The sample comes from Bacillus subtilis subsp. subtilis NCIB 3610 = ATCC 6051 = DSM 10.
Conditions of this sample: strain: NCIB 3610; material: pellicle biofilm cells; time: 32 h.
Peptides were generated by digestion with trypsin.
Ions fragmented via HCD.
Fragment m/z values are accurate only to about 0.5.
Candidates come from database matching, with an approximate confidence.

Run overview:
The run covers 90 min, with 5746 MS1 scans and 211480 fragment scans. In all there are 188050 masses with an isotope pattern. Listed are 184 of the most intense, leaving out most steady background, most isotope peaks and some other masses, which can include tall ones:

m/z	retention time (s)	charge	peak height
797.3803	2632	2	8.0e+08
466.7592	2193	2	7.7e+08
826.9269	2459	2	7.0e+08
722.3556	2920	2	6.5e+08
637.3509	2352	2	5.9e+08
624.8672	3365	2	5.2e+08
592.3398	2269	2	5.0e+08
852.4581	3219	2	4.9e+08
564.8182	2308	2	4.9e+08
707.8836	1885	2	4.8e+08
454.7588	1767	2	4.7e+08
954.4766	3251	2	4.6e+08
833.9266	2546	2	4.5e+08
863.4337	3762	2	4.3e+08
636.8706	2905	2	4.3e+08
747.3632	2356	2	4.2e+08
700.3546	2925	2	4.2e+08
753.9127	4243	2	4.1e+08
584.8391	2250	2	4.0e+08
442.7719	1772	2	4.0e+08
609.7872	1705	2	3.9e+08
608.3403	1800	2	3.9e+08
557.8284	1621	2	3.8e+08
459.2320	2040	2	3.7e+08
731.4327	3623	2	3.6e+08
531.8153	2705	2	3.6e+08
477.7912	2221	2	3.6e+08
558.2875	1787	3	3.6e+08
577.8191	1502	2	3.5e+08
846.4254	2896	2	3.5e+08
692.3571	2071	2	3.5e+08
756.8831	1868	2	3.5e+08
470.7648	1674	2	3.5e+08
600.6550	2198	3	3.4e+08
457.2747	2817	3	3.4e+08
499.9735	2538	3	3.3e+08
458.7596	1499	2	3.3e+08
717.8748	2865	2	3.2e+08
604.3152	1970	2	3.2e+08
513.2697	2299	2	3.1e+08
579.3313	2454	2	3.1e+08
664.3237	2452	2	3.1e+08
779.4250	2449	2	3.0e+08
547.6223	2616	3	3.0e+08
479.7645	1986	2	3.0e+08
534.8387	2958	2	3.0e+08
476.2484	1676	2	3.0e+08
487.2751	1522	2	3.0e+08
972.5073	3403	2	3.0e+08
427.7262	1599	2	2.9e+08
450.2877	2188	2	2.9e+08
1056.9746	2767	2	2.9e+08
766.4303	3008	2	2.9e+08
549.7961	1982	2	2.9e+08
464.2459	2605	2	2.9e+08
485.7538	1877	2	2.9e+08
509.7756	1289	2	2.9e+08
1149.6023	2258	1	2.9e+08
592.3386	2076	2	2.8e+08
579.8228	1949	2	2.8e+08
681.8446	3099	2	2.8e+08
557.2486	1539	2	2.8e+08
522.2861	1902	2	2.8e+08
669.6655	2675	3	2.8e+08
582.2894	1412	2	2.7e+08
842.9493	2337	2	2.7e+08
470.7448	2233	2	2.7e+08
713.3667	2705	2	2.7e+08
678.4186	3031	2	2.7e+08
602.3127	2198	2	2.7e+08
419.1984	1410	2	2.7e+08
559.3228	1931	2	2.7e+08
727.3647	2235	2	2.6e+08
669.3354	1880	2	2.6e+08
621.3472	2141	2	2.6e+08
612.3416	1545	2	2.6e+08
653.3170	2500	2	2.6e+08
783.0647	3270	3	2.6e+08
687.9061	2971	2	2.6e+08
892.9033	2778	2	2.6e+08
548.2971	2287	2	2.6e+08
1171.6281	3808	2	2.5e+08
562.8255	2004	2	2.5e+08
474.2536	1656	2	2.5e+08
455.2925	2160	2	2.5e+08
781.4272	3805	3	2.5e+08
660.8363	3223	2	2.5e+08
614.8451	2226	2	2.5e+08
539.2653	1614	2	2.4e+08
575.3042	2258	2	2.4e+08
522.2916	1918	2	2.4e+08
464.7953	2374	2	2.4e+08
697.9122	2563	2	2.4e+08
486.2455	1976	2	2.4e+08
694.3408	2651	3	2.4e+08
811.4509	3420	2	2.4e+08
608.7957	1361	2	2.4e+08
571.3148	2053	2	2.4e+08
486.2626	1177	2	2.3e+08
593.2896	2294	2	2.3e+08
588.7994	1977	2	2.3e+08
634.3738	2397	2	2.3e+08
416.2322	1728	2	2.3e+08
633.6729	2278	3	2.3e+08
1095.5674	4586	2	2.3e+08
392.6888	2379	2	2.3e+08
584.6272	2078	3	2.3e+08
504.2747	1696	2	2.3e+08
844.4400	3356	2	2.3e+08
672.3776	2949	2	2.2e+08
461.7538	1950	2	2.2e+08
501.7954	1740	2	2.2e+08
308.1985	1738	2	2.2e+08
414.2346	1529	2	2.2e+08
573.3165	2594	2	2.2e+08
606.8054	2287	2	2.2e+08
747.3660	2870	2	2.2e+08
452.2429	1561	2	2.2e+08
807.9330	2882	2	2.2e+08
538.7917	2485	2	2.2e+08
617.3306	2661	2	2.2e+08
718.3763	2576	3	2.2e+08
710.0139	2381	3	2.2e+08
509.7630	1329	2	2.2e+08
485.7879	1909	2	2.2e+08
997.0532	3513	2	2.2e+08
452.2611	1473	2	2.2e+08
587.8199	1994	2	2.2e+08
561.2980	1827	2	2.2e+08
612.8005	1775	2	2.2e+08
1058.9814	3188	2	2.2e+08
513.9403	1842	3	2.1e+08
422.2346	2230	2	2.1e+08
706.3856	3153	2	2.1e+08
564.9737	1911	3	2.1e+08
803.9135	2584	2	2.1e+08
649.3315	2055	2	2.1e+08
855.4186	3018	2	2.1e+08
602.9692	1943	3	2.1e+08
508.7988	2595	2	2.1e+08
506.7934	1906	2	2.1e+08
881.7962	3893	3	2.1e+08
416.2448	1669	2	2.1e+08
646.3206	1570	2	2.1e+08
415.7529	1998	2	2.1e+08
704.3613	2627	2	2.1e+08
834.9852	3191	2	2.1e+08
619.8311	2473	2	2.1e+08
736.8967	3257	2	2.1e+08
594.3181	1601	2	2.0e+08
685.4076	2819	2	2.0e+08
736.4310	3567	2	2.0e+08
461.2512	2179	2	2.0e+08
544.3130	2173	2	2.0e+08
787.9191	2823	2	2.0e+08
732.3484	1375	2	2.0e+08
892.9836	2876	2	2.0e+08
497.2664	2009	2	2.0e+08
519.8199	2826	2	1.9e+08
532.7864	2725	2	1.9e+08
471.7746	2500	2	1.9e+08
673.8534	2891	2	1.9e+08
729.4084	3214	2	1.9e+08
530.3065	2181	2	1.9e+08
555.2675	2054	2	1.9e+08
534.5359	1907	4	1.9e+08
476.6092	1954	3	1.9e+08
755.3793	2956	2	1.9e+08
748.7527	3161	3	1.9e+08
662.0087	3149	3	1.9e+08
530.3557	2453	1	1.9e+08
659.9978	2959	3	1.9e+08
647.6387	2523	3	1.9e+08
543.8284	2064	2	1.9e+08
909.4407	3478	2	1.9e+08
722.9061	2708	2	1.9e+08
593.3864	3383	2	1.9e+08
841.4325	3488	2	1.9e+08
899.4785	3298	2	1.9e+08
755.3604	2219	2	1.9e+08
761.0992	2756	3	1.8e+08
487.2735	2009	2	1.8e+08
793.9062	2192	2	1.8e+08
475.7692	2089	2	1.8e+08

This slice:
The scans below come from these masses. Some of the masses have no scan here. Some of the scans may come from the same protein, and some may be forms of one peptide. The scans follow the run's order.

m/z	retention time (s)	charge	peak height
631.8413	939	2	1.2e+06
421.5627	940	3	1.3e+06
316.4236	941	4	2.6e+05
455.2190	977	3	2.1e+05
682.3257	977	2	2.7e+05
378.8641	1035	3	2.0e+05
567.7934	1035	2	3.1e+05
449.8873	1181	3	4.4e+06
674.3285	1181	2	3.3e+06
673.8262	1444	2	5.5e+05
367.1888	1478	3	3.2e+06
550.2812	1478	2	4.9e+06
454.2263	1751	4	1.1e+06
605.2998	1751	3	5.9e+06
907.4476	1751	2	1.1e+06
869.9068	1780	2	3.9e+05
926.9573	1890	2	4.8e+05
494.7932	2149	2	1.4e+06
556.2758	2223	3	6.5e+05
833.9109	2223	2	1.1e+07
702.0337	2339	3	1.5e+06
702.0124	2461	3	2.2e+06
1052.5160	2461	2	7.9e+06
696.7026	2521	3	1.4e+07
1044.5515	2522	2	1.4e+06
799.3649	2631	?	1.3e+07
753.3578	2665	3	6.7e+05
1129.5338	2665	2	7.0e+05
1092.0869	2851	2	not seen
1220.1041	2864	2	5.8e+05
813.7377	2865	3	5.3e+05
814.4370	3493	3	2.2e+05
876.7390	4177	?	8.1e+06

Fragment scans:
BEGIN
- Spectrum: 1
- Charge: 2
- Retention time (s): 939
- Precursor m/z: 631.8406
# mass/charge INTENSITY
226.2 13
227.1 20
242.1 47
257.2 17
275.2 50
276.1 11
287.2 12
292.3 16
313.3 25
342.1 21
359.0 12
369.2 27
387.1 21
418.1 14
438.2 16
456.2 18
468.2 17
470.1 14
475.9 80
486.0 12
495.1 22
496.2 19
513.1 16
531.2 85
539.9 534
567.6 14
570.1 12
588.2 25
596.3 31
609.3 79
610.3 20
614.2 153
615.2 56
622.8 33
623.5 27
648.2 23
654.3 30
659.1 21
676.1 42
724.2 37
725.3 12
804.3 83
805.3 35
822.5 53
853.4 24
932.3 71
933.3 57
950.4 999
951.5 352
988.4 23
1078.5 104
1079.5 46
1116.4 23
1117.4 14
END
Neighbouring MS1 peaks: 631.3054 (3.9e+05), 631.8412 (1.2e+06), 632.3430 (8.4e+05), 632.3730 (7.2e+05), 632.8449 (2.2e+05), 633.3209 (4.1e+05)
Best hit: AIKPEDNGYKK, 99%
From: Phosphomethylpyrimidine synthase (thiC, P45740)
Annotated peaks: 275.2: y2+, 313.3: b3+, 438.2: y3+, 475.9: y8++, 495.1: y4+, 531.2: y9-H2O++ or y9-NH3++, 539.9: y9++, 596.3: y10++, 609.3: y5+, 610.3: y5+ iso1, 622.8: parent-H2O++, 654.3: b6+, 724.2: y6+, 725.3: y6+ iso1, 853.4: y7+, 950.4: y8+, 951.5: y8+ iso1, 988.4: b9+, 1078.5: y9+, 1079.5: y9+ iso1, 1116.4: b10+, 1117.4: b10+ iso1

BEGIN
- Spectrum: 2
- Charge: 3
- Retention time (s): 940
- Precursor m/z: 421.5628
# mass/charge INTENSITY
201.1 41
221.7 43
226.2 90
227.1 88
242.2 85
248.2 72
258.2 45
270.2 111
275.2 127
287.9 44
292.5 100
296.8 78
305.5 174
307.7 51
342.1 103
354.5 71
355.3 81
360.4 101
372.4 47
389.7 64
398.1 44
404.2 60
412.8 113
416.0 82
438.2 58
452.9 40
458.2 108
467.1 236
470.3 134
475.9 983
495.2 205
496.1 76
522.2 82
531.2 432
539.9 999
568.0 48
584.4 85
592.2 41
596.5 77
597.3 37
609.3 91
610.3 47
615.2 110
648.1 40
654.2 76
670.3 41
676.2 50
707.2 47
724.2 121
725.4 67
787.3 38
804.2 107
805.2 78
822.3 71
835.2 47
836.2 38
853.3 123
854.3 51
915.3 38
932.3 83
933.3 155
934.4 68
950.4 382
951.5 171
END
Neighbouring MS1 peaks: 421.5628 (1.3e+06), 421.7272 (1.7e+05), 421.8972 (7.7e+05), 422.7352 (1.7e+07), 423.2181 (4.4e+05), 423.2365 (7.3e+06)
The same neutral mass as scan 1, at another charge and at about the same time. Recurring here: that scan's y4+, y5+, y6+, y7+, y8+, y8++, y9++ and y10++.
Best hit: AIKPEDNGYKK, 99%
From: Phosphomethylpyrimidine synthase (thiC, P45740)
Annotated peaks: 242.2: y6+++, 248.2: y4++, 270.2: b5++, 275.2: y2+, 305.5: y5++, 360.4: y9+++, 438.2: y3+, 475.9: y8++, 495.2: y4+, 496.1: y4+ iso1, 531.2: y9-H2O++ or y9-NH3++, 539.9: y9++, 592.2: y5-NH3+, 596.5: y10++, 609.3: y5+, 610.3: y5+ iso1, 724.2: y6+, 725.4: y6+ iso1, 853.3: y7+, 854.3: y7+ iso1, 950.4: y8+, 951.5: y8+ iso1

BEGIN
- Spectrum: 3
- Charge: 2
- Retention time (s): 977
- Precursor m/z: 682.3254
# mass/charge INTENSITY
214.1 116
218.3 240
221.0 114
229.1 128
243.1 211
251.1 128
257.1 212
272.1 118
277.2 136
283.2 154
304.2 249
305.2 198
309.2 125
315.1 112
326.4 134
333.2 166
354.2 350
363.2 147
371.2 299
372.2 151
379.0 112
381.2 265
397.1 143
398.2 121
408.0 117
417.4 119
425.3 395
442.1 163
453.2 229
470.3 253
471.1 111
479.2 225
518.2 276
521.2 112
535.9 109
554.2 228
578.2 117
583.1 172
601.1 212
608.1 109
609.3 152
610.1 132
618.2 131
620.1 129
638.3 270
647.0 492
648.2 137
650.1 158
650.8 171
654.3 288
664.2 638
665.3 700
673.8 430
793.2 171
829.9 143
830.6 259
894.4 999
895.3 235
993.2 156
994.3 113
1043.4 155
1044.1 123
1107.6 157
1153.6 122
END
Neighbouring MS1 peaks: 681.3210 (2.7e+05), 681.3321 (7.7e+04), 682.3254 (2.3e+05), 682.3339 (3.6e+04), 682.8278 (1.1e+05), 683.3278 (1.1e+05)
Best hit: AGQNVTQM(+15.99)HYAK, 99%
From: Phosphomethylpyrimidine synthase (thiC, P45740)
Annotated peaks: 218.3: y2+, 229.1: a3+, 257.1: b3+, 354.2: b4-NH3+, 363.2: y3-H2O+, 371.2: b4+, 381.2: y3+, 453.2: b5-NH3+, 470.3: b5+, 518.2: y4+, 647.0: y11++, 665.3: y5+, 894.4: y7+, 895.3: y7+ iso1, 1107.6: y9+

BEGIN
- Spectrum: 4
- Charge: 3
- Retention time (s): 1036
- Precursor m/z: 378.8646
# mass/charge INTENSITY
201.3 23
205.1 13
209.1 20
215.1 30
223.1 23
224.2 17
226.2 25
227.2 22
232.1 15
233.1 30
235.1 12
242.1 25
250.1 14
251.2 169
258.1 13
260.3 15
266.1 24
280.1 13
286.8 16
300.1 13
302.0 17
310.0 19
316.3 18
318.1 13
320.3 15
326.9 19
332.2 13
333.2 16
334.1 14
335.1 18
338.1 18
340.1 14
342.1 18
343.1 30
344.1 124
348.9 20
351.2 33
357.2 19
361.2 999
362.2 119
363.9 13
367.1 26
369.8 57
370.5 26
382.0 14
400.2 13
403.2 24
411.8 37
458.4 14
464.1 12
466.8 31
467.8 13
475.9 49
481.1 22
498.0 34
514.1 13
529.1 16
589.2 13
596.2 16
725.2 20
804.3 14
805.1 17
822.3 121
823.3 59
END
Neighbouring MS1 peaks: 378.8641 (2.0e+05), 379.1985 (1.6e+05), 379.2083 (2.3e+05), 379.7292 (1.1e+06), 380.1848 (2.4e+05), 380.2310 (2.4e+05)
Against scan 2, this peptide measures about 128.09 Da lighter. Shifted by that mass, divided by the ion's charge: scan 2's y4+ to 367.1 (y3+ here), y5+ to 481.1 (y4+ here), y8+ to 822.3 (y7+ here), y8++ to 411.8 (y7++ here), y9++ to 475.9 (y8++ here).
Best hit: AIKPEDNGYK, 90%
From: Phosphomethylpyrimidine synthase (thiC, P45740)
Annotated peaks: 367.1: y3+, 411.8: y7++, 475.9: y8++, 481.1: y4+, 822.3: y7+, 823.3: y7+ iso1

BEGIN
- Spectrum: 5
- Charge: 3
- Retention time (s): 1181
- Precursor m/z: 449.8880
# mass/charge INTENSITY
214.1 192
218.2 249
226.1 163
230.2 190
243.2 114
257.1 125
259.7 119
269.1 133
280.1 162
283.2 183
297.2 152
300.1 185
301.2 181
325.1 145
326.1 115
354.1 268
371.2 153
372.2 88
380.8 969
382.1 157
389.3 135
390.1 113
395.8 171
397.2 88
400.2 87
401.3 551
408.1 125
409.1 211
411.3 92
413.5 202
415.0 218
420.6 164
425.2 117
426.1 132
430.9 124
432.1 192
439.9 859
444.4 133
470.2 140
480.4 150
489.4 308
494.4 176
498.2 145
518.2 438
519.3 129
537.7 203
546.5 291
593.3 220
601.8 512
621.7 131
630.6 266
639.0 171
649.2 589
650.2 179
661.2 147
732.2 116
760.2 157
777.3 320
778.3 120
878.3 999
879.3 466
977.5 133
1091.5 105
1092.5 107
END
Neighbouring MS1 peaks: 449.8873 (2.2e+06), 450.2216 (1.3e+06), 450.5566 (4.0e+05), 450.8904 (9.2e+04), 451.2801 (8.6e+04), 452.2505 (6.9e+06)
Against scan 3, the neutral mass is about 15.99 Da lighter. Shared peaks include that scan's b3+, b4+, b5+, y2+ and y4+. Moved by the same mass, divided by the ion's charge: that scan's y5+ to 649.2, y7+ to 878.3, y9+ to 1091.5, y11++ to 639.0.
Best hit: AGQNVTQMHYAK, 99%
From: Phosphomethylpyrimidine synthase (thiC, P45740)
Annotated peaks: 218.2: y2+, 257.1: b3+, 259.7: y4++ or y6+++, 325.1: y5++, 354.1: b4-NH3+, 371.2: b4+, 389.3: y6++, 439.9: y7++, 470.2: b5+, 489.4: y8++, 518.2: y4+, 519.3: y4+ iso1, 546.5: y9++, 639.0: y11++, 649.2: y5+, 650.2: y5+ iso1, 777.3: y6+, 778.3: y6+ iso1, 878.3: y7+, 879.3: y7+ iso1, 977.5: y8+, 1091.5: y9+

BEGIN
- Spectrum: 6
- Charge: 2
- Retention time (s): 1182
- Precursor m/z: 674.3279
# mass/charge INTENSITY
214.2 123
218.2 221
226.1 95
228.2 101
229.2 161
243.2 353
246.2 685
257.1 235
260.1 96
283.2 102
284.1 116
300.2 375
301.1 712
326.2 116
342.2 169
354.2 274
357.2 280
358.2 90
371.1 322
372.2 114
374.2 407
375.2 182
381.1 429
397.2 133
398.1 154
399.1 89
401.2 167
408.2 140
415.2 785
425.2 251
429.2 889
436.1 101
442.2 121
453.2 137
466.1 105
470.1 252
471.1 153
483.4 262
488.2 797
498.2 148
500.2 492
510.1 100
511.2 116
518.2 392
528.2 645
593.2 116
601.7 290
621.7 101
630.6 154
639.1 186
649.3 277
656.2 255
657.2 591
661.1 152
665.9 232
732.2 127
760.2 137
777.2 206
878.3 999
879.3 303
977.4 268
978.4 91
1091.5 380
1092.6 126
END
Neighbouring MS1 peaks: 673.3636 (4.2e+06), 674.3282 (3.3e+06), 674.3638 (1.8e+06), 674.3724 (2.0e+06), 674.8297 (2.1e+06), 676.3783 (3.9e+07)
The same neutral mass as scan 5, in a different charge state and at about the same time. Recurring here: scan 5's b4+, b5+, y4+, y5+, y6+, y7+, y8+ and y9+.
Best hit: AGQNVTQMHYAK, 99%
From: Phosphomethylpyrimidine synthase (thiC, P45740)
Annotated peaks: 257.1: b3+, 371.1: b4+, 372.2: b4+ iso1, 381.1: y3+, 442.2: a5+, 453.2: b5-NH3+, 470.1: b5+, 500.2: y4-H2O+, 518.2: y4+, 649.3: y5+, 777.2: y6+, 878.3: y7+, 879.3: y7+ iso1, 977.4: y8+, 978.4: y8+ iso1, 1091.5: y9+, 1092.6: y9+ iso1

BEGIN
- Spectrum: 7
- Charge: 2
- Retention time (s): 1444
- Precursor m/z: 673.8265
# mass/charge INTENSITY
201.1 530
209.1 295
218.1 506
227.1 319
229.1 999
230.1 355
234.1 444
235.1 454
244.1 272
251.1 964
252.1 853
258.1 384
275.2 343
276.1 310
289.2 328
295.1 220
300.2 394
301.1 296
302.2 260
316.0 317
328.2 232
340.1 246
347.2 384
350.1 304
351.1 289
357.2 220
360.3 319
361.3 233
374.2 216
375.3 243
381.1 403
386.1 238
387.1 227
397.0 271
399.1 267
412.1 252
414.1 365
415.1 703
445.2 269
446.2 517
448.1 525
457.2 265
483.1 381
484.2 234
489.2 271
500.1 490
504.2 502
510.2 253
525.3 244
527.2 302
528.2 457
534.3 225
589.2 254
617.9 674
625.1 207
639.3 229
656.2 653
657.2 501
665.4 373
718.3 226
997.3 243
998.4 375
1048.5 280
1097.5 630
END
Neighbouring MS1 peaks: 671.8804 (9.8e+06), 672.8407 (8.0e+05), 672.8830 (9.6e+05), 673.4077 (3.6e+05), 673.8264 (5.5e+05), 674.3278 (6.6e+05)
Best hit: LDASDQEVEAAAK, 99%
From: Uncharacterized ABC transporter ATP-binding protein YfiC (yfiC, P54719)
Annotated peaks: 201.1: a2+, 218.1: y2+, 229.1: b2+, 289.2: y3+, 300.2: b3+, 360.3: y4+, 489.2: y5+

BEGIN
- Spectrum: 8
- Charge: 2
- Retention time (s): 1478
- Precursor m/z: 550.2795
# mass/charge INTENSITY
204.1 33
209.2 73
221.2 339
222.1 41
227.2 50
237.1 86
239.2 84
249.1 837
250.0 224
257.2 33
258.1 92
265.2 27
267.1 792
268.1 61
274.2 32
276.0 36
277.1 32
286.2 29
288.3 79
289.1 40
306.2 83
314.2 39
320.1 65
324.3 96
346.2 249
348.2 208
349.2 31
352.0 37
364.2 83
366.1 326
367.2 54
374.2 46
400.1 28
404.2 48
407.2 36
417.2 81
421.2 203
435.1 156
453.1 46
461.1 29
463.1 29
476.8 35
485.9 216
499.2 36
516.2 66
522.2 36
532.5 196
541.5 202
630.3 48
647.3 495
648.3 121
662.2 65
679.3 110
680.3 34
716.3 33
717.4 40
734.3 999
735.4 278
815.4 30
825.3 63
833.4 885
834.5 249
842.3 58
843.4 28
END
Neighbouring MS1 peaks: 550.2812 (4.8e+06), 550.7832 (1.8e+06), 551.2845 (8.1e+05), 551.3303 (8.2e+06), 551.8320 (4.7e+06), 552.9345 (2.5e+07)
Best hit: EHVSPEFVR, 99%
From: Phosphomethylpyrimidine synthase (thiC, P45740)
Annotated peaks: 239.2: a2+, 249.1: b2-H2O+, 257.2: y2-NH3+, 267.1: b2+, 274.2: y2+, 324.3: y5++, 348.2: b3-H2O+, 366.1: b3+, 367.2: b3+ iso1, 404.2: y3-NH3+, 417.2: y7++, 421.2: y3+, 435.1: b4-H2O+, 453.1: b4+, 485.9: y8++, 522.2: a5+, 541.5: parent-H2O++, 630.3: y5-NH3+, 647.3: y5+, 648.3: y5+ iso1, 679.3: b6+, 680.3: b6+ iso1, 716.3: y6-H2O+, 717.4: y6-NH3+, 734.3: y6+, 735.4: y6+ iso1, 815.4: y7-H2O+, 833.4: y7+, 834.5: y7+ iso1

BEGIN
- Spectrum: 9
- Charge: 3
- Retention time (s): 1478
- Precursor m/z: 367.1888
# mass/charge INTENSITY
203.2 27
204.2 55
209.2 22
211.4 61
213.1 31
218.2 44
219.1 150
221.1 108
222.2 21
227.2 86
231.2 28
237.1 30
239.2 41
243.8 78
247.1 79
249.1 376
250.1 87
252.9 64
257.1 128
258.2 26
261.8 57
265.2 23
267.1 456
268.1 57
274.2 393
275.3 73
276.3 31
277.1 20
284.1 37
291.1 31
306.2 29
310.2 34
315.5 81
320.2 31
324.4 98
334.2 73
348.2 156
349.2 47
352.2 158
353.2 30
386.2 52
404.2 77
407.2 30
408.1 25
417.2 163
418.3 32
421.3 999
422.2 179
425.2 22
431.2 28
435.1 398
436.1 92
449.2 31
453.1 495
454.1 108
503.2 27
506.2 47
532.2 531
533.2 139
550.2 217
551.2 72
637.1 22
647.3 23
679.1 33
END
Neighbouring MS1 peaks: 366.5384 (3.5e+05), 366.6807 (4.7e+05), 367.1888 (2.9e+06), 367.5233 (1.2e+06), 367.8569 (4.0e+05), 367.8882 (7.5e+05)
Same neutral mass as scan 8, in a different charge state and at about the same time. The peaks in common include scan 8's b2+, b4+, y2+, y3+, y5+ and y7++.
Best hit: EHVSPEFVR, 99%
From: Phosphomethylpyrimidine synthase (thiC, P45740)
Annotated peaks: 227.2: b4++, 249.1: b2-H2O+, 257.1: y2-NH3+, 267.1: b2+, 274.2: y2+, 324.4: y5++ or y8+++, 348.2: b3-H2O+, 417.2: y7++, 421.3: y3+, 422.2: y3+ iso1, 435.1: b4-H2O+, 436.1: b4-H2O+ iso1, 453.1: b4+, 454.1: b4+ iso1, 532.2: b5-H2O+ or y4-H2O+, 550.2: b5+ or y4+, 647.3: y5+

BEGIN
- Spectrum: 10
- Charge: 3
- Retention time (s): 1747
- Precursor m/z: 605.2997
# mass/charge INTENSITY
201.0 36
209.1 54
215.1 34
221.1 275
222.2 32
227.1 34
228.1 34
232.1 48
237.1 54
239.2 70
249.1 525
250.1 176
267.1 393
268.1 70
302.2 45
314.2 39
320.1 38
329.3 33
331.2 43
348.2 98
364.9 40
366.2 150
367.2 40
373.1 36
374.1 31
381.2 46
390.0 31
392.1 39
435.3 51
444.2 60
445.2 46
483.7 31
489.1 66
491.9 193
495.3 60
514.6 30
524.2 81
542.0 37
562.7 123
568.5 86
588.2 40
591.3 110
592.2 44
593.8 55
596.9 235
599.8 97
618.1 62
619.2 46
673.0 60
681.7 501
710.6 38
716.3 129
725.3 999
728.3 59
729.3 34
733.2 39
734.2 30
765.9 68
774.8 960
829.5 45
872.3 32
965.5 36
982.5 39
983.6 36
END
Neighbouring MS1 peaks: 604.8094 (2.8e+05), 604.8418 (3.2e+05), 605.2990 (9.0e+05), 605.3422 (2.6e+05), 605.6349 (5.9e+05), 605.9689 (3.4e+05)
Against scan 8, the neutral mass is about 714.33 Da heavier. Shared peaks include that scan's b2+ and b3+. Shifted by that mass, divided by the ion's charge: scan 8's y5++ to 681.7 (y12++ here), y7++ to 774.8 (y14++ here).
Best hit: EHVSPEFVRDEVASGR, 99%
From: Phosphomethylpyrimidine synthase (thiC, P45740)
Annotated peaks: 232.1: y2+, 249.1: b2-H2O+, 267.1: b2+, 348.2: b3-H2O+, 366.2: b3+, 390.0: y4+, 489.1: y5+, 562.7: y15+++, 568.5: y10++, 618.1: y6+, 681.7: y12++, 725.3: y13++, 733.2: y7+, 774.8: y14++

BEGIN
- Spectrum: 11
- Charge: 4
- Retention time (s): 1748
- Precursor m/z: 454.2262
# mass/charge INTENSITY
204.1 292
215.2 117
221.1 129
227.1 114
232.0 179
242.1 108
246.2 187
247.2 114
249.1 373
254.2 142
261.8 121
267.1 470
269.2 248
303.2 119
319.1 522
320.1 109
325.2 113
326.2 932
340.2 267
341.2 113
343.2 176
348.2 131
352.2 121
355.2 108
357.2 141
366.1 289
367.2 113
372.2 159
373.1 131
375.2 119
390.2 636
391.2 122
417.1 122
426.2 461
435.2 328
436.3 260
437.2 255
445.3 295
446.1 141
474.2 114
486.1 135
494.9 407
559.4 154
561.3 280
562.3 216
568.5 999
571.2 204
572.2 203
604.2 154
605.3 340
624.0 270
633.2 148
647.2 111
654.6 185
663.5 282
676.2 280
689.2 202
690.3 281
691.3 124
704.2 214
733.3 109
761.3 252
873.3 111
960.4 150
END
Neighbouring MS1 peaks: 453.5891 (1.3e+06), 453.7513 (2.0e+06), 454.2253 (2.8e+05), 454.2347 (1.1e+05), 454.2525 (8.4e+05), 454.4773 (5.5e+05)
The same neutral mass as scan 10, in a different charge state and at about the same time. Shared peaks include that scan's b2+, b3+, y2+, y4+, y7+ and y10++.
Best hit: EHVSPEFVRDEVASGR, 99%
From: Phosphomethylpyrimidine synthase (thiC, P45740)
Annotated peaks: 227.1: b4++, 232.0: y2+, 249.1: b2-H2O+, 267.1: b2+, 319.1: y3+, 340.2: b6++, 348.2: b3-H2O+, 366.1: b3+, 390.2: y4+, 391.2: y4+ iso1, 435.2: b4-H2O+, 445.3: y8++, 494.9: y9++, 568.5: y10++, 663.5: b11++, 733.3: y7+

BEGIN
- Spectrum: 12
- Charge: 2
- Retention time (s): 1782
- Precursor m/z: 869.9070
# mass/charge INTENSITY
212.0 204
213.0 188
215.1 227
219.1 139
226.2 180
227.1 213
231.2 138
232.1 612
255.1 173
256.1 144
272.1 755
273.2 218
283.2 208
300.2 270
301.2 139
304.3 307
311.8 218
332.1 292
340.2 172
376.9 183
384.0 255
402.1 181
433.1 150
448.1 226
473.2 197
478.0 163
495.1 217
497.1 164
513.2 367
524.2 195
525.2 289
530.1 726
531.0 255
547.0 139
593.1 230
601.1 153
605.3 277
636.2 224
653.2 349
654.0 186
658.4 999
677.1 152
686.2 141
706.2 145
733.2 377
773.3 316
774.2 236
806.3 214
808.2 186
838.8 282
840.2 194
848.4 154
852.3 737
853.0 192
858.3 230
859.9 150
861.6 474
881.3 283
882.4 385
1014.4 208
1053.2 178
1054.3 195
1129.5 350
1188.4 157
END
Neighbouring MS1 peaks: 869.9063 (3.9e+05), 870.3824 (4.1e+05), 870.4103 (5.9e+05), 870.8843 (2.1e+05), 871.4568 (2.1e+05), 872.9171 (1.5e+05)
Best hit: WITERGDVEEYEGR, 99%
From: Phosphomethylpyrimidine synthase (thiC, P45740)
Annotated peaks: 232.1: y2+, 272.1: a2+, 524.2: y4+, 530.1: b4+, 531.0: b4+ iso1, 605.3: y10++, 636.2: y5-NH3+, 653.2: y5+, 654.0: y5+ iso1, 686.2: b5+, 840.2: b7-H2O+, 858.3: b7+, 881.3: y7+

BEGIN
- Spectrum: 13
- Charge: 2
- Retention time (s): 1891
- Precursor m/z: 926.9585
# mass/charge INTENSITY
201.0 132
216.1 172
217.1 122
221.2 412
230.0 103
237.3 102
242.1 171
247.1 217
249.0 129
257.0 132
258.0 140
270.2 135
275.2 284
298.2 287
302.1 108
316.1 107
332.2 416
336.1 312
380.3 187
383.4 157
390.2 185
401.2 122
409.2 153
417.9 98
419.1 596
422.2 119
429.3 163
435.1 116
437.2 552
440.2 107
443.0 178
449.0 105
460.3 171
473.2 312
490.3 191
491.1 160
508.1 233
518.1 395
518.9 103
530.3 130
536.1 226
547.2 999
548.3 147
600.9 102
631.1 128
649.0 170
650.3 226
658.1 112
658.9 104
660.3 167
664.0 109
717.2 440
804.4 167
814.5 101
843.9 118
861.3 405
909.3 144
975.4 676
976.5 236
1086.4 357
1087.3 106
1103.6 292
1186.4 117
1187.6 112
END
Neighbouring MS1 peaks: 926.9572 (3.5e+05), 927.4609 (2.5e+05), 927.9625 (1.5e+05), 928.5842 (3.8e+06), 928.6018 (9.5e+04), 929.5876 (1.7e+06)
Best hit: GYDTVLTQNGSGISQGQK, 99%
From: Uncharacterized ABC transporter ATP-binding protein YfiC (yfiC, P54719)
Annotated peaks: 221.2: b2+, 275.2: y2+, 332.2: y3+, 336.1: b3+, 409.2: a4+, 419.1: b4-H2O+, 437.2: b4+, 460.3: y4+, 518.1: b5-H2O+, 530.3: y5-NH3+, 536.1: b5+, 547.2: y5+, 548.3: y5+ iso1, 660.3: y6+, 717.2: y7+, 804.4: y8+, 861.3: y9+, 975.4: y10+, 976.5: y10+ iso1, 1103.6: y11+

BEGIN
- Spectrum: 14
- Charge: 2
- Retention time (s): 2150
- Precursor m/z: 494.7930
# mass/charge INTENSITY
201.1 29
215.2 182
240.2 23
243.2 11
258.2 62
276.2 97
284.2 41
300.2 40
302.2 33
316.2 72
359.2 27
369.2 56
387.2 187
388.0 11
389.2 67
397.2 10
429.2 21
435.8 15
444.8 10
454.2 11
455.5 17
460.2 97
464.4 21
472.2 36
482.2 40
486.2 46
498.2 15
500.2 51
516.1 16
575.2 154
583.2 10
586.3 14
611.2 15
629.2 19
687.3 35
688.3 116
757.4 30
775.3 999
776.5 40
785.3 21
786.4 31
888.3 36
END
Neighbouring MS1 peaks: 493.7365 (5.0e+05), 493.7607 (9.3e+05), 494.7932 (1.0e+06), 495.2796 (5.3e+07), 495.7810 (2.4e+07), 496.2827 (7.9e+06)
Best hit: TTVTNLLAR, 90%
From: Uncharacterized ABC transporter ATP-binding protein YfiC (yfiC, P54719)
Annotated peaks: 284.2: b3-H2O+, 302.2: b3+, 359.2: y3+, 472.2: y4+, 500.2: b5-NH3+, 687.3: y6+

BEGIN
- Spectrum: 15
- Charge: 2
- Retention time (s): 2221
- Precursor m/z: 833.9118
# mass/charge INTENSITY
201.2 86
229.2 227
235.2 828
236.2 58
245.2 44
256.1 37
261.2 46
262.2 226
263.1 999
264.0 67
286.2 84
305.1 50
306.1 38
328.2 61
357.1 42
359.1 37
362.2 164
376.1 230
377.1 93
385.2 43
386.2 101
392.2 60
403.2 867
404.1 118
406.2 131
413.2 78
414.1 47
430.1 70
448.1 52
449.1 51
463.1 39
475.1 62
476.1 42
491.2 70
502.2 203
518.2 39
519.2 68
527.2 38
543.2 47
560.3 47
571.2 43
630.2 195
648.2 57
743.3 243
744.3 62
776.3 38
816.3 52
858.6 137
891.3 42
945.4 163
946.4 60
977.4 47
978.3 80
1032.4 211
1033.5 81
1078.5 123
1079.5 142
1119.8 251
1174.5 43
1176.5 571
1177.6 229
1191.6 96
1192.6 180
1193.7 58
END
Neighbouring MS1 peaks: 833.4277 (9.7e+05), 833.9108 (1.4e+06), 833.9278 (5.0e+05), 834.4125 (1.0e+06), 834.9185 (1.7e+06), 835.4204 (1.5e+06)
Best hit: VYVEGSSSDIQVPMR, 99%
From: Phosphomethylpyrimidine synthase (thiC, P45740)
Annotated peaks: 235.2: a2+, 245.2: b2-H2O+, 263.1: b2+, 306.1: y2+, 362.2: b3+, 385.2: y3-H2O+, 386.2: y3-NH3+, 403.2: y3+, 404.1: y3+ iso1, 491.2: b4+, 502.2: y4+, 560.3: y10++, 630.2: y5+, 743.3: y6+, 744.3: y6+ iso1, 858.6: y7+, 945.4: y8+, 946.4: y8+ iso1, 1032.4: y9+, 1033.5: y9+ iso1, 1176.5: y11+, 1177.6: y11+ iso1

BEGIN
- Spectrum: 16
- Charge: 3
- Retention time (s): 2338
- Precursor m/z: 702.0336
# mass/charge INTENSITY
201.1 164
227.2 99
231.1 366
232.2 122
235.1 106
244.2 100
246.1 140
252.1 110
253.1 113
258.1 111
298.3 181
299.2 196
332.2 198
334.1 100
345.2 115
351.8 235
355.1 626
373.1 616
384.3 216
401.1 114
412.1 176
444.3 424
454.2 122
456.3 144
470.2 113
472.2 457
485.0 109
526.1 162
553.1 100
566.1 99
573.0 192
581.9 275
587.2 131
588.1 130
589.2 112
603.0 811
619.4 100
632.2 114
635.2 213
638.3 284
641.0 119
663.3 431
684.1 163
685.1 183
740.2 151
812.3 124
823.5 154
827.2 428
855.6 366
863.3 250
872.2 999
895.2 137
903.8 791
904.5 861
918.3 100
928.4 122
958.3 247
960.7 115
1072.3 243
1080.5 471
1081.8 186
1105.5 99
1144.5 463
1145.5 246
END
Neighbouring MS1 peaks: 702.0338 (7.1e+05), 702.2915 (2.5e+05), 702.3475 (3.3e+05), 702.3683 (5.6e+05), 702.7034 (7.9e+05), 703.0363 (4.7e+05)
Best hit: AIIPSNINHPESEPM(+15.99)IIGR, 99%
From: Phosphomethylpyrimidine synthase (thiC, P45740)
Annotated peaks: 298.3: b3+, 345.2: y3+, 351.8: y6++, 573.0: y10++, 603.0: y16+++, 812.3: y14++, 823.5: b8+, 855.6: y15++, 903.8: y16++, 918.3: y8+, 960.7: y17++ or b9+, 1144.5: y10+, 1145.5: y10+ iso1

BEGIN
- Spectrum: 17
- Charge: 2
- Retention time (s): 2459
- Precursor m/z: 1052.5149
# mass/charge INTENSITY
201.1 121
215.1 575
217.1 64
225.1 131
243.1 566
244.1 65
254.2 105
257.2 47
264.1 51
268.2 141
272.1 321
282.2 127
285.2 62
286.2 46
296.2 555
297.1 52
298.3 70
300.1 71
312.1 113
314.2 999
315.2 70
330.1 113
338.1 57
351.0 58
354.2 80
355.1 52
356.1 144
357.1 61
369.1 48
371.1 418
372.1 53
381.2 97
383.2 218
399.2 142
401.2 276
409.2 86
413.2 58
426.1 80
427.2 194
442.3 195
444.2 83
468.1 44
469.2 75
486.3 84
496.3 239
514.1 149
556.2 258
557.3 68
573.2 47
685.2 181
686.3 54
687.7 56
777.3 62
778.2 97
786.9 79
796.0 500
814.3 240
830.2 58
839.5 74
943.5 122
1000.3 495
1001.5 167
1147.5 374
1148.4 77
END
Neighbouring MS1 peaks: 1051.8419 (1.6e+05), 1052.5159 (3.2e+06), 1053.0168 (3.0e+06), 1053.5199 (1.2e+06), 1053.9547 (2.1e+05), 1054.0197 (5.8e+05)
Best hit: EIALSPTTGSFGEEENAPVR, 99%
From: Phosphomethylpyrimidine synthase (thiC, P45740)
Annotated peaks: 215.1: a2+, 225.1: b2-H2O+, 243.1: b2+, 257.2: y2-NH3+, 296.2: b3-H2O+, 314.2: b3+, 354.2: y3-NH3+, 371.1: y3+, 372.1: y3+ iso1, 399.2: a4+, 409.2: b4-H2O+, 427.2: b4+, 442.3: y4+, 486.3: a5+, 496.3: b5-H2O+, 514.1: b5+, 556.2: y5+, 557.3: y5+ iso1, 685.2: y6+, 686.3: y6+ iso1, 796.0: y15++, 814.3: y7+, 839.5: y16++, 943.5: y8+, 1000.3: y9+, 1001.5: y9+ iso1, 1147.5: y10+, 1148.4: y10+ iso1

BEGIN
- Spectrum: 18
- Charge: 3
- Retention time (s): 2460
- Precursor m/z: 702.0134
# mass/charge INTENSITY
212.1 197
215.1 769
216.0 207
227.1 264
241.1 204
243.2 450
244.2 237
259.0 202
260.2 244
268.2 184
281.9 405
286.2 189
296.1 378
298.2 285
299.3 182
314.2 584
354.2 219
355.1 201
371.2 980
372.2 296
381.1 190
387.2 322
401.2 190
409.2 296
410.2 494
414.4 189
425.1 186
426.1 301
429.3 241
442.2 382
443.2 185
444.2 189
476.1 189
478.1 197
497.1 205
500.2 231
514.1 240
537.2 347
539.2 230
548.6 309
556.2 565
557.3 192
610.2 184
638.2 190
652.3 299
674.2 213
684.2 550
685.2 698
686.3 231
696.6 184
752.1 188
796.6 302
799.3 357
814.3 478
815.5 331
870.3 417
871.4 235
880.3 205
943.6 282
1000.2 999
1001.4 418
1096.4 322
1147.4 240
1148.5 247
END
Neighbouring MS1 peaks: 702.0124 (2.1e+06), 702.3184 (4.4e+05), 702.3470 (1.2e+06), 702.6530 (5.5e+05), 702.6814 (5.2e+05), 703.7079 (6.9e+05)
The same neutral mass as scan 17, in a different charge state and at about the same time. Shared peaks include scan 17's y3+, y4+, y5+, y6+, y7+, y8+, y9+ and y10+.
Best hit: EIALSPTTGSFGEEENAPVR, 99%
From: Phosphomethylpyrimidine synthase (thiC, P45740)
Annotated peaks: 215.1: a2+, 243.2: b2+, 286.2: a3+, 296.1: b3-H2O+, 314.2: b3+, 354.2: y3-NH3+, 371.2: y3+, 372.2: y3+ iso1, 409.2: b4-H2O+, 425.1: y4-NH3+, 442.2: y4+, 514.1: b5+, 539.2: y5-NH3+, 556.2: y5+, 557.3: y5+ iso1, 685.2: y6+, 686.3: y6+ iso1, 814.3: y7+, 870.3: b9+, 871.4: b9+ iso1, 943.6: y8+, 1000.2: y9+, 1001.4: y9+ iso1, 1147.4: y10+

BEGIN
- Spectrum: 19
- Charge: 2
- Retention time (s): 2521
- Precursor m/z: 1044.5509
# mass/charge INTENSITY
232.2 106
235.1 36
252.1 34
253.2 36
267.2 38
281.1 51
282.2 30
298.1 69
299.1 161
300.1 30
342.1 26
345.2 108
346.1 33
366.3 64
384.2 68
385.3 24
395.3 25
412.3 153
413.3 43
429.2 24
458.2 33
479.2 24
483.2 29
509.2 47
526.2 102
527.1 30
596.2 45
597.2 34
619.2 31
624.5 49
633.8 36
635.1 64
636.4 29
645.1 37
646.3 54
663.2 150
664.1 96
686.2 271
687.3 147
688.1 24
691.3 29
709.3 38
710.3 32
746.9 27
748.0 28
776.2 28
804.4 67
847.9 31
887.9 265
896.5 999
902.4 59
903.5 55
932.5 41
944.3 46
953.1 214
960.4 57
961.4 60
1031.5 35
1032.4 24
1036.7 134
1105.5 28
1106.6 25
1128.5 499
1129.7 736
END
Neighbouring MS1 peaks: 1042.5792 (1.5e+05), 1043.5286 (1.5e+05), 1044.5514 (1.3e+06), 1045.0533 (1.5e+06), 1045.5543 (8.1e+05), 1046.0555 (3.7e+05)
Against scan 16, the neutral mass is about 15.99 Da lighter. Shared peaks include that scan's b3+ and y3+. Shifted by that mass: scan 16's y8+ to 902.4, y10+ to 1128.5.
Best hit: AIIPSNINHPESEPMIIGR, 99%
From: Phosphomethylpyrimidine synthase (thiC, P45740)
Annotated peaks: 232.2: y2+, 298.1: b3+, 345.2: y3+, 395.3: b4+, 458.2: y4+, 686.2: y6+, 687.3: y6+ iso1, 691.3: b7-H2O+, 709.3: b7+, 746.9: y13++, 902.4: y8+, 932.5: a9+, 960.4: b9+, 1031.5: y9+, 1032.4: y9+ iso1, 1128.5: y10+

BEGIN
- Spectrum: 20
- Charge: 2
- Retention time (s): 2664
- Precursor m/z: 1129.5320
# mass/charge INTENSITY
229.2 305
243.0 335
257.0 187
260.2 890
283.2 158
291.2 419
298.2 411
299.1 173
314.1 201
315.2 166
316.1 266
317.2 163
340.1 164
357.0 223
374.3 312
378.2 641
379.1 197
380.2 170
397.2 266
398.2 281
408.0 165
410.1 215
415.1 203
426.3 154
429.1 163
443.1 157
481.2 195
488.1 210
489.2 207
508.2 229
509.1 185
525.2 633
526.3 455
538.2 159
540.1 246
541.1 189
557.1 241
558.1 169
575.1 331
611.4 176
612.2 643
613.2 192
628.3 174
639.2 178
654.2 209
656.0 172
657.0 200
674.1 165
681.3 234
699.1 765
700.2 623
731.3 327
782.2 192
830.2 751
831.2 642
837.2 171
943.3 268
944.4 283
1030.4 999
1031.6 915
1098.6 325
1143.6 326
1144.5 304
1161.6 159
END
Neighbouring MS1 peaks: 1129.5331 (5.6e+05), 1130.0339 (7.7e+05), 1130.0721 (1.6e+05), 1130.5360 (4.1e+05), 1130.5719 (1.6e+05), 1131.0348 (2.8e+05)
Best hit: MQNNSVQQANISIMSSFSGSK, 99%
From: Phosphomethylpyrimidine synthase (thiC, P45740)
Annotated peaks: 243.0: b2-NH3+, 260.2: b2+, 291.2: y3+, 357.0: b3-NH3+, 374.3: b3+, 378.2: y4+, 379.1: y4+ iso1, 488.1: b4+, 508.2: y5-NH3+, 525.2: y5+, 557.1: b5-H2O+, 575.1: b5+, 612.2: y6+, 613.2: y6+ iso1, 674.1: b6+, 681.3: y7-H2O+, 699.1: y7+, 830.2: y8+, 943.3: y9+, 1030.4: y10+, 1143.6: y11+

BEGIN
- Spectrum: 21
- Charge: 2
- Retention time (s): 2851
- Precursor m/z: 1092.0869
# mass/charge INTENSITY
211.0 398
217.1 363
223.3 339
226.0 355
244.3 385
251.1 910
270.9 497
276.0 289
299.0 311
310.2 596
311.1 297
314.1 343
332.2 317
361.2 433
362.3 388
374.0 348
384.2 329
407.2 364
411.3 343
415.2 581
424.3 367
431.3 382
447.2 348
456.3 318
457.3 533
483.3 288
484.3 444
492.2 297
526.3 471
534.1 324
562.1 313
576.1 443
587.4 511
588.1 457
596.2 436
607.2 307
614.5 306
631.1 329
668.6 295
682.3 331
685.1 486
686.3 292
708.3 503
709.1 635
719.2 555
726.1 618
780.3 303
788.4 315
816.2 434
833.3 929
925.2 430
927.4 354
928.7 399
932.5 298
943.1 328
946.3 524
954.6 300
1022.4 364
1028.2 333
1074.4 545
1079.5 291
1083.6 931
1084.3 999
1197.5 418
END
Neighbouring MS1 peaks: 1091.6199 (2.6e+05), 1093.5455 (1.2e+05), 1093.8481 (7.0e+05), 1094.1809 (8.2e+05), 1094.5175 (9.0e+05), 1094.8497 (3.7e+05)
Best hit: HLQFTVPAGQSIAFVGPTGAGK, 90%
From: Uncharacterized ABC transporter ATP-binding protein YfiC (yfiC, P54719)
Annotated peaks: 251.1: b2+, 314.1: y4-H2O+, 332.2: y4+, 361.2: b3-H2O+, 526.3: b4+, 587.4: y7+, 708.3: b6-H2O+, 833.3: y9+, 1079.5: b10+

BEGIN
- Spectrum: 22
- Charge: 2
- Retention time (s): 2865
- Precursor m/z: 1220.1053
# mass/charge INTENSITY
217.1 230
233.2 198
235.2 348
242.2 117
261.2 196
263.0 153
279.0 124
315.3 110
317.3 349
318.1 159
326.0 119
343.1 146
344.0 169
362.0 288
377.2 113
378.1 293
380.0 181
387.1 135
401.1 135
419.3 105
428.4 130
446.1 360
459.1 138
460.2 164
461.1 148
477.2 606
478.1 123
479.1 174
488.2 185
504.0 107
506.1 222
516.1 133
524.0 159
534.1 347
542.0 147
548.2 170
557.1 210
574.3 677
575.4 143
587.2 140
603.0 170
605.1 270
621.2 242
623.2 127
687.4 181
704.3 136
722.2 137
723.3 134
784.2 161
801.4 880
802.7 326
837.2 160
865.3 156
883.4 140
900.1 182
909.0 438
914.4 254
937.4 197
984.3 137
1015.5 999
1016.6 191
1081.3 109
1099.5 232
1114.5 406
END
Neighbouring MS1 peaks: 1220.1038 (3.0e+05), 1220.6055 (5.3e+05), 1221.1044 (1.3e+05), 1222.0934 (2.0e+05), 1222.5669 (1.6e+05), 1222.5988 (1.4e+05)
Best hit: VYDTSGPYTDPEVTINIQEGLK, 99%
From: Phosphomethylpyrimidine synthase (thiC, P45740)
Annotated peaks: 235.2: a2+, 242.2: y2-H2O+, 263.0: b2+, 317.3: y3+, 378.1: b3+, 446.1: y4+, 479.1: b4+, 548.2: b5-H2O+, 574.3: y5+, 575.4: y5+ iso1, 623.2: b6+, 687.4: y6+, 801.4: y7+, 865.3: b8-H2O+, 883.4: b8+, 909.0: y16++, 914.4: y8+, 937.4: y17++, 984.3: b9+, 1015.5: y9+, 1016.6: y9+ iso1, 1081.3: b10-H2O+, 1099.5: b10+, 1114.5: y10+

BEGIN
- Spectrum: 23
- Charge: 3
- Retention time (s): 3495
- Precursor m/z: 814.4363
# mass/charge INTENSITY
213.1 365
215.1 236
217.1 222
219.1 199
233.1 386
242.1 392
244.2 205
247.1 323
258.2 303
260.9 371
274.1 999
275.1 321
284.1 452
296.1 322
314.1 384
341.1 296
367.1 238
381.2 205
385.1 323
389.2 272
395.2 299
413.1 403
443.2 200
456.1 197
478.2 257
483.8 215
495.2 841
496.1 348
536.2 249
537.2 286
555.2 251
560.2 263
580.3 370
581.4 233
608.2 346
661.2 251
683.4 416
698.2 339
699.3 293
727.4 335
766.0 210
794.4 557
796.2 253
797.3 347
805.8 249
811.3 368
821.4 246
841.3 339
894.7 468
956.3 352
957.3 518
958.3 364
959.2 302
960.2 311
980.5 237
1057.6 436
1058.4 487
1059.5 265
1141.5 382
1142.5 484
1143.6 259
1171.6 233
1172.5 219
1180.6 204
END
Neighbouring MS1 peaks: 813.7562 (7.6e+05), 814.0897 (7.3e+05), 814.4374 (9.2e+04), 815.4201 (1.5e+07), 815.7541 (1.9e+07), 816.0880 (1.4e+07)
Best hit: VM(+15.99)NSLNNLSFTMIAAIGGLFALK, 30%
From: Uncharacterized ABC transporter ATP-binding protein YfiC (yfiC, P54719), if the peptide is right
Annotated peaks: 219.1: a2+, 242.1: y2-H2O+, 247.1: b2+, 395.2: b7++, 478.2: y4+, 537.2: y11++, 727.4: y14++, 1171.6: y22++

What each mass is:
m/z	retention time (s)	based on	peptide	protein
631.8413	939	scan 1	AIKPEDNGYKK	thiC
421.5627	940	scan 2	AIKPEDNGYKK	thiC
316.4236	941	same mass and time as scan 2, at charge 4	AIKPEDNGYKK	thiC
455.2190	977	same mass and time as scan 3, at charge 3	AGQNVTQM(+15.99)HYAK	thiC
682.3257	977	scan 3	AGQNVTQM(+15.99)HYAK	thiC
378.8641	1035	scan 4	AIKPEDNGYK	thiC
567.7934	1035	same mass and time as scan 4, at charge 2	AIKPEDNGYK	thiC
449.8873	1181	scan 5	AGQNVTQMHYAK	thiC
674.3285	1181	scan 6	AGQNVTQMHYAK	thiC
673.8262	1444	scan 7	LDASDQEVEAAAK	yfiC
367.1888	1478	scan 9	EHVSPEFVR	thiC
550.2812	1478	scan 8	EHVSPEFVR	thiC
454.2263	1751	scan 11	EHVSPEFVRDEVASGR	thiC
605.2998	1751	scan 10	EHVSPEFVRDEVASGR	thiC
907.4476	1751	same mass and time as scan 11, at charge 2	EHVSPEFVRDEVASGR	thiC
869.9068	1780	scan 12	WITERGDVEEYEGR	thiC
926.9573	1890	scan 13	GYDTVLTQNGSGISQGQK	yfiC
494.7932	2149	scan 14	TTVTNLLAR	yfiC
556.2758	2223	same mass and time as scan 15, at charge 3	VYVEGSSSDIQVPMR	thiC
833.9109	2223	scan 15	VYVEGSSSDIQVPMR	thiC
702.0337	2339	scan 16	AIIPSNINHPESEPM(+15.99)IIGR	thiC
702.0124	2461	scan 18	EIALSPTTGSFGEEENAPVR	thiC
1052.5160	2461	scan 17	EIALSPTTGSFGEEENAPVR	thiC
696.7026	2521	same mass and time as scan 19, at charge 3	AIIPSNINHPESEPMIIGR	thiC
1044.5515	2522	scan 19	AIIPSNINHPESEPMIIGR	thiC
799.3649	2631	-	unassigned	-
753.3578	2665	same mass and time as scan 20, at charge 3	MQNNSVQQANISIMSSFSGSK	thiC
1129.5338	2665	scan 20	MQNNSVQQANISIMSSFSGSK	thiC
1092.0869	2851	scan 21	HLQFTVPAGQSIAFVGPTGAGK	yfiC
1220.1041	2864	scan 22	VYDTSGPYTDPEVTINIQEGLK	thiC
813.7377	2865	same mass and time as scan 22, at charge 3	VYDTSGPYTDPEVTINIQEGLK	thiC
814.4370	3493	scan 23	VM(+15.99)NSLNNLSFTMIAAIGGLFALK (only a guess)	yfiC, if the peptide is right
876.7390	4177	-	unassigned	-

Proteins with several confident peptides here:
- Scans 1, 2, 3, 4, 5, 6, 8, 9, 10, 11, 12, 15, 16, 17, 18, 19, 20 and 22: 11 peptides of Phosphomethylpyrimidine synthase (thiC, P45740). These scans cover residues 1-21, 23-79, 85-109, 128-139 and 154-188 of its 590 residues.
- Scans 7, 13, 14 and 21: 4 peptides of Uncharacterized ABC transporter ATP-binding protein YfiC (yfiC, P54719). These scans cover residues 384-414, 465-477 and 491-508 of its 604 residues. Scan 23 may belong here too.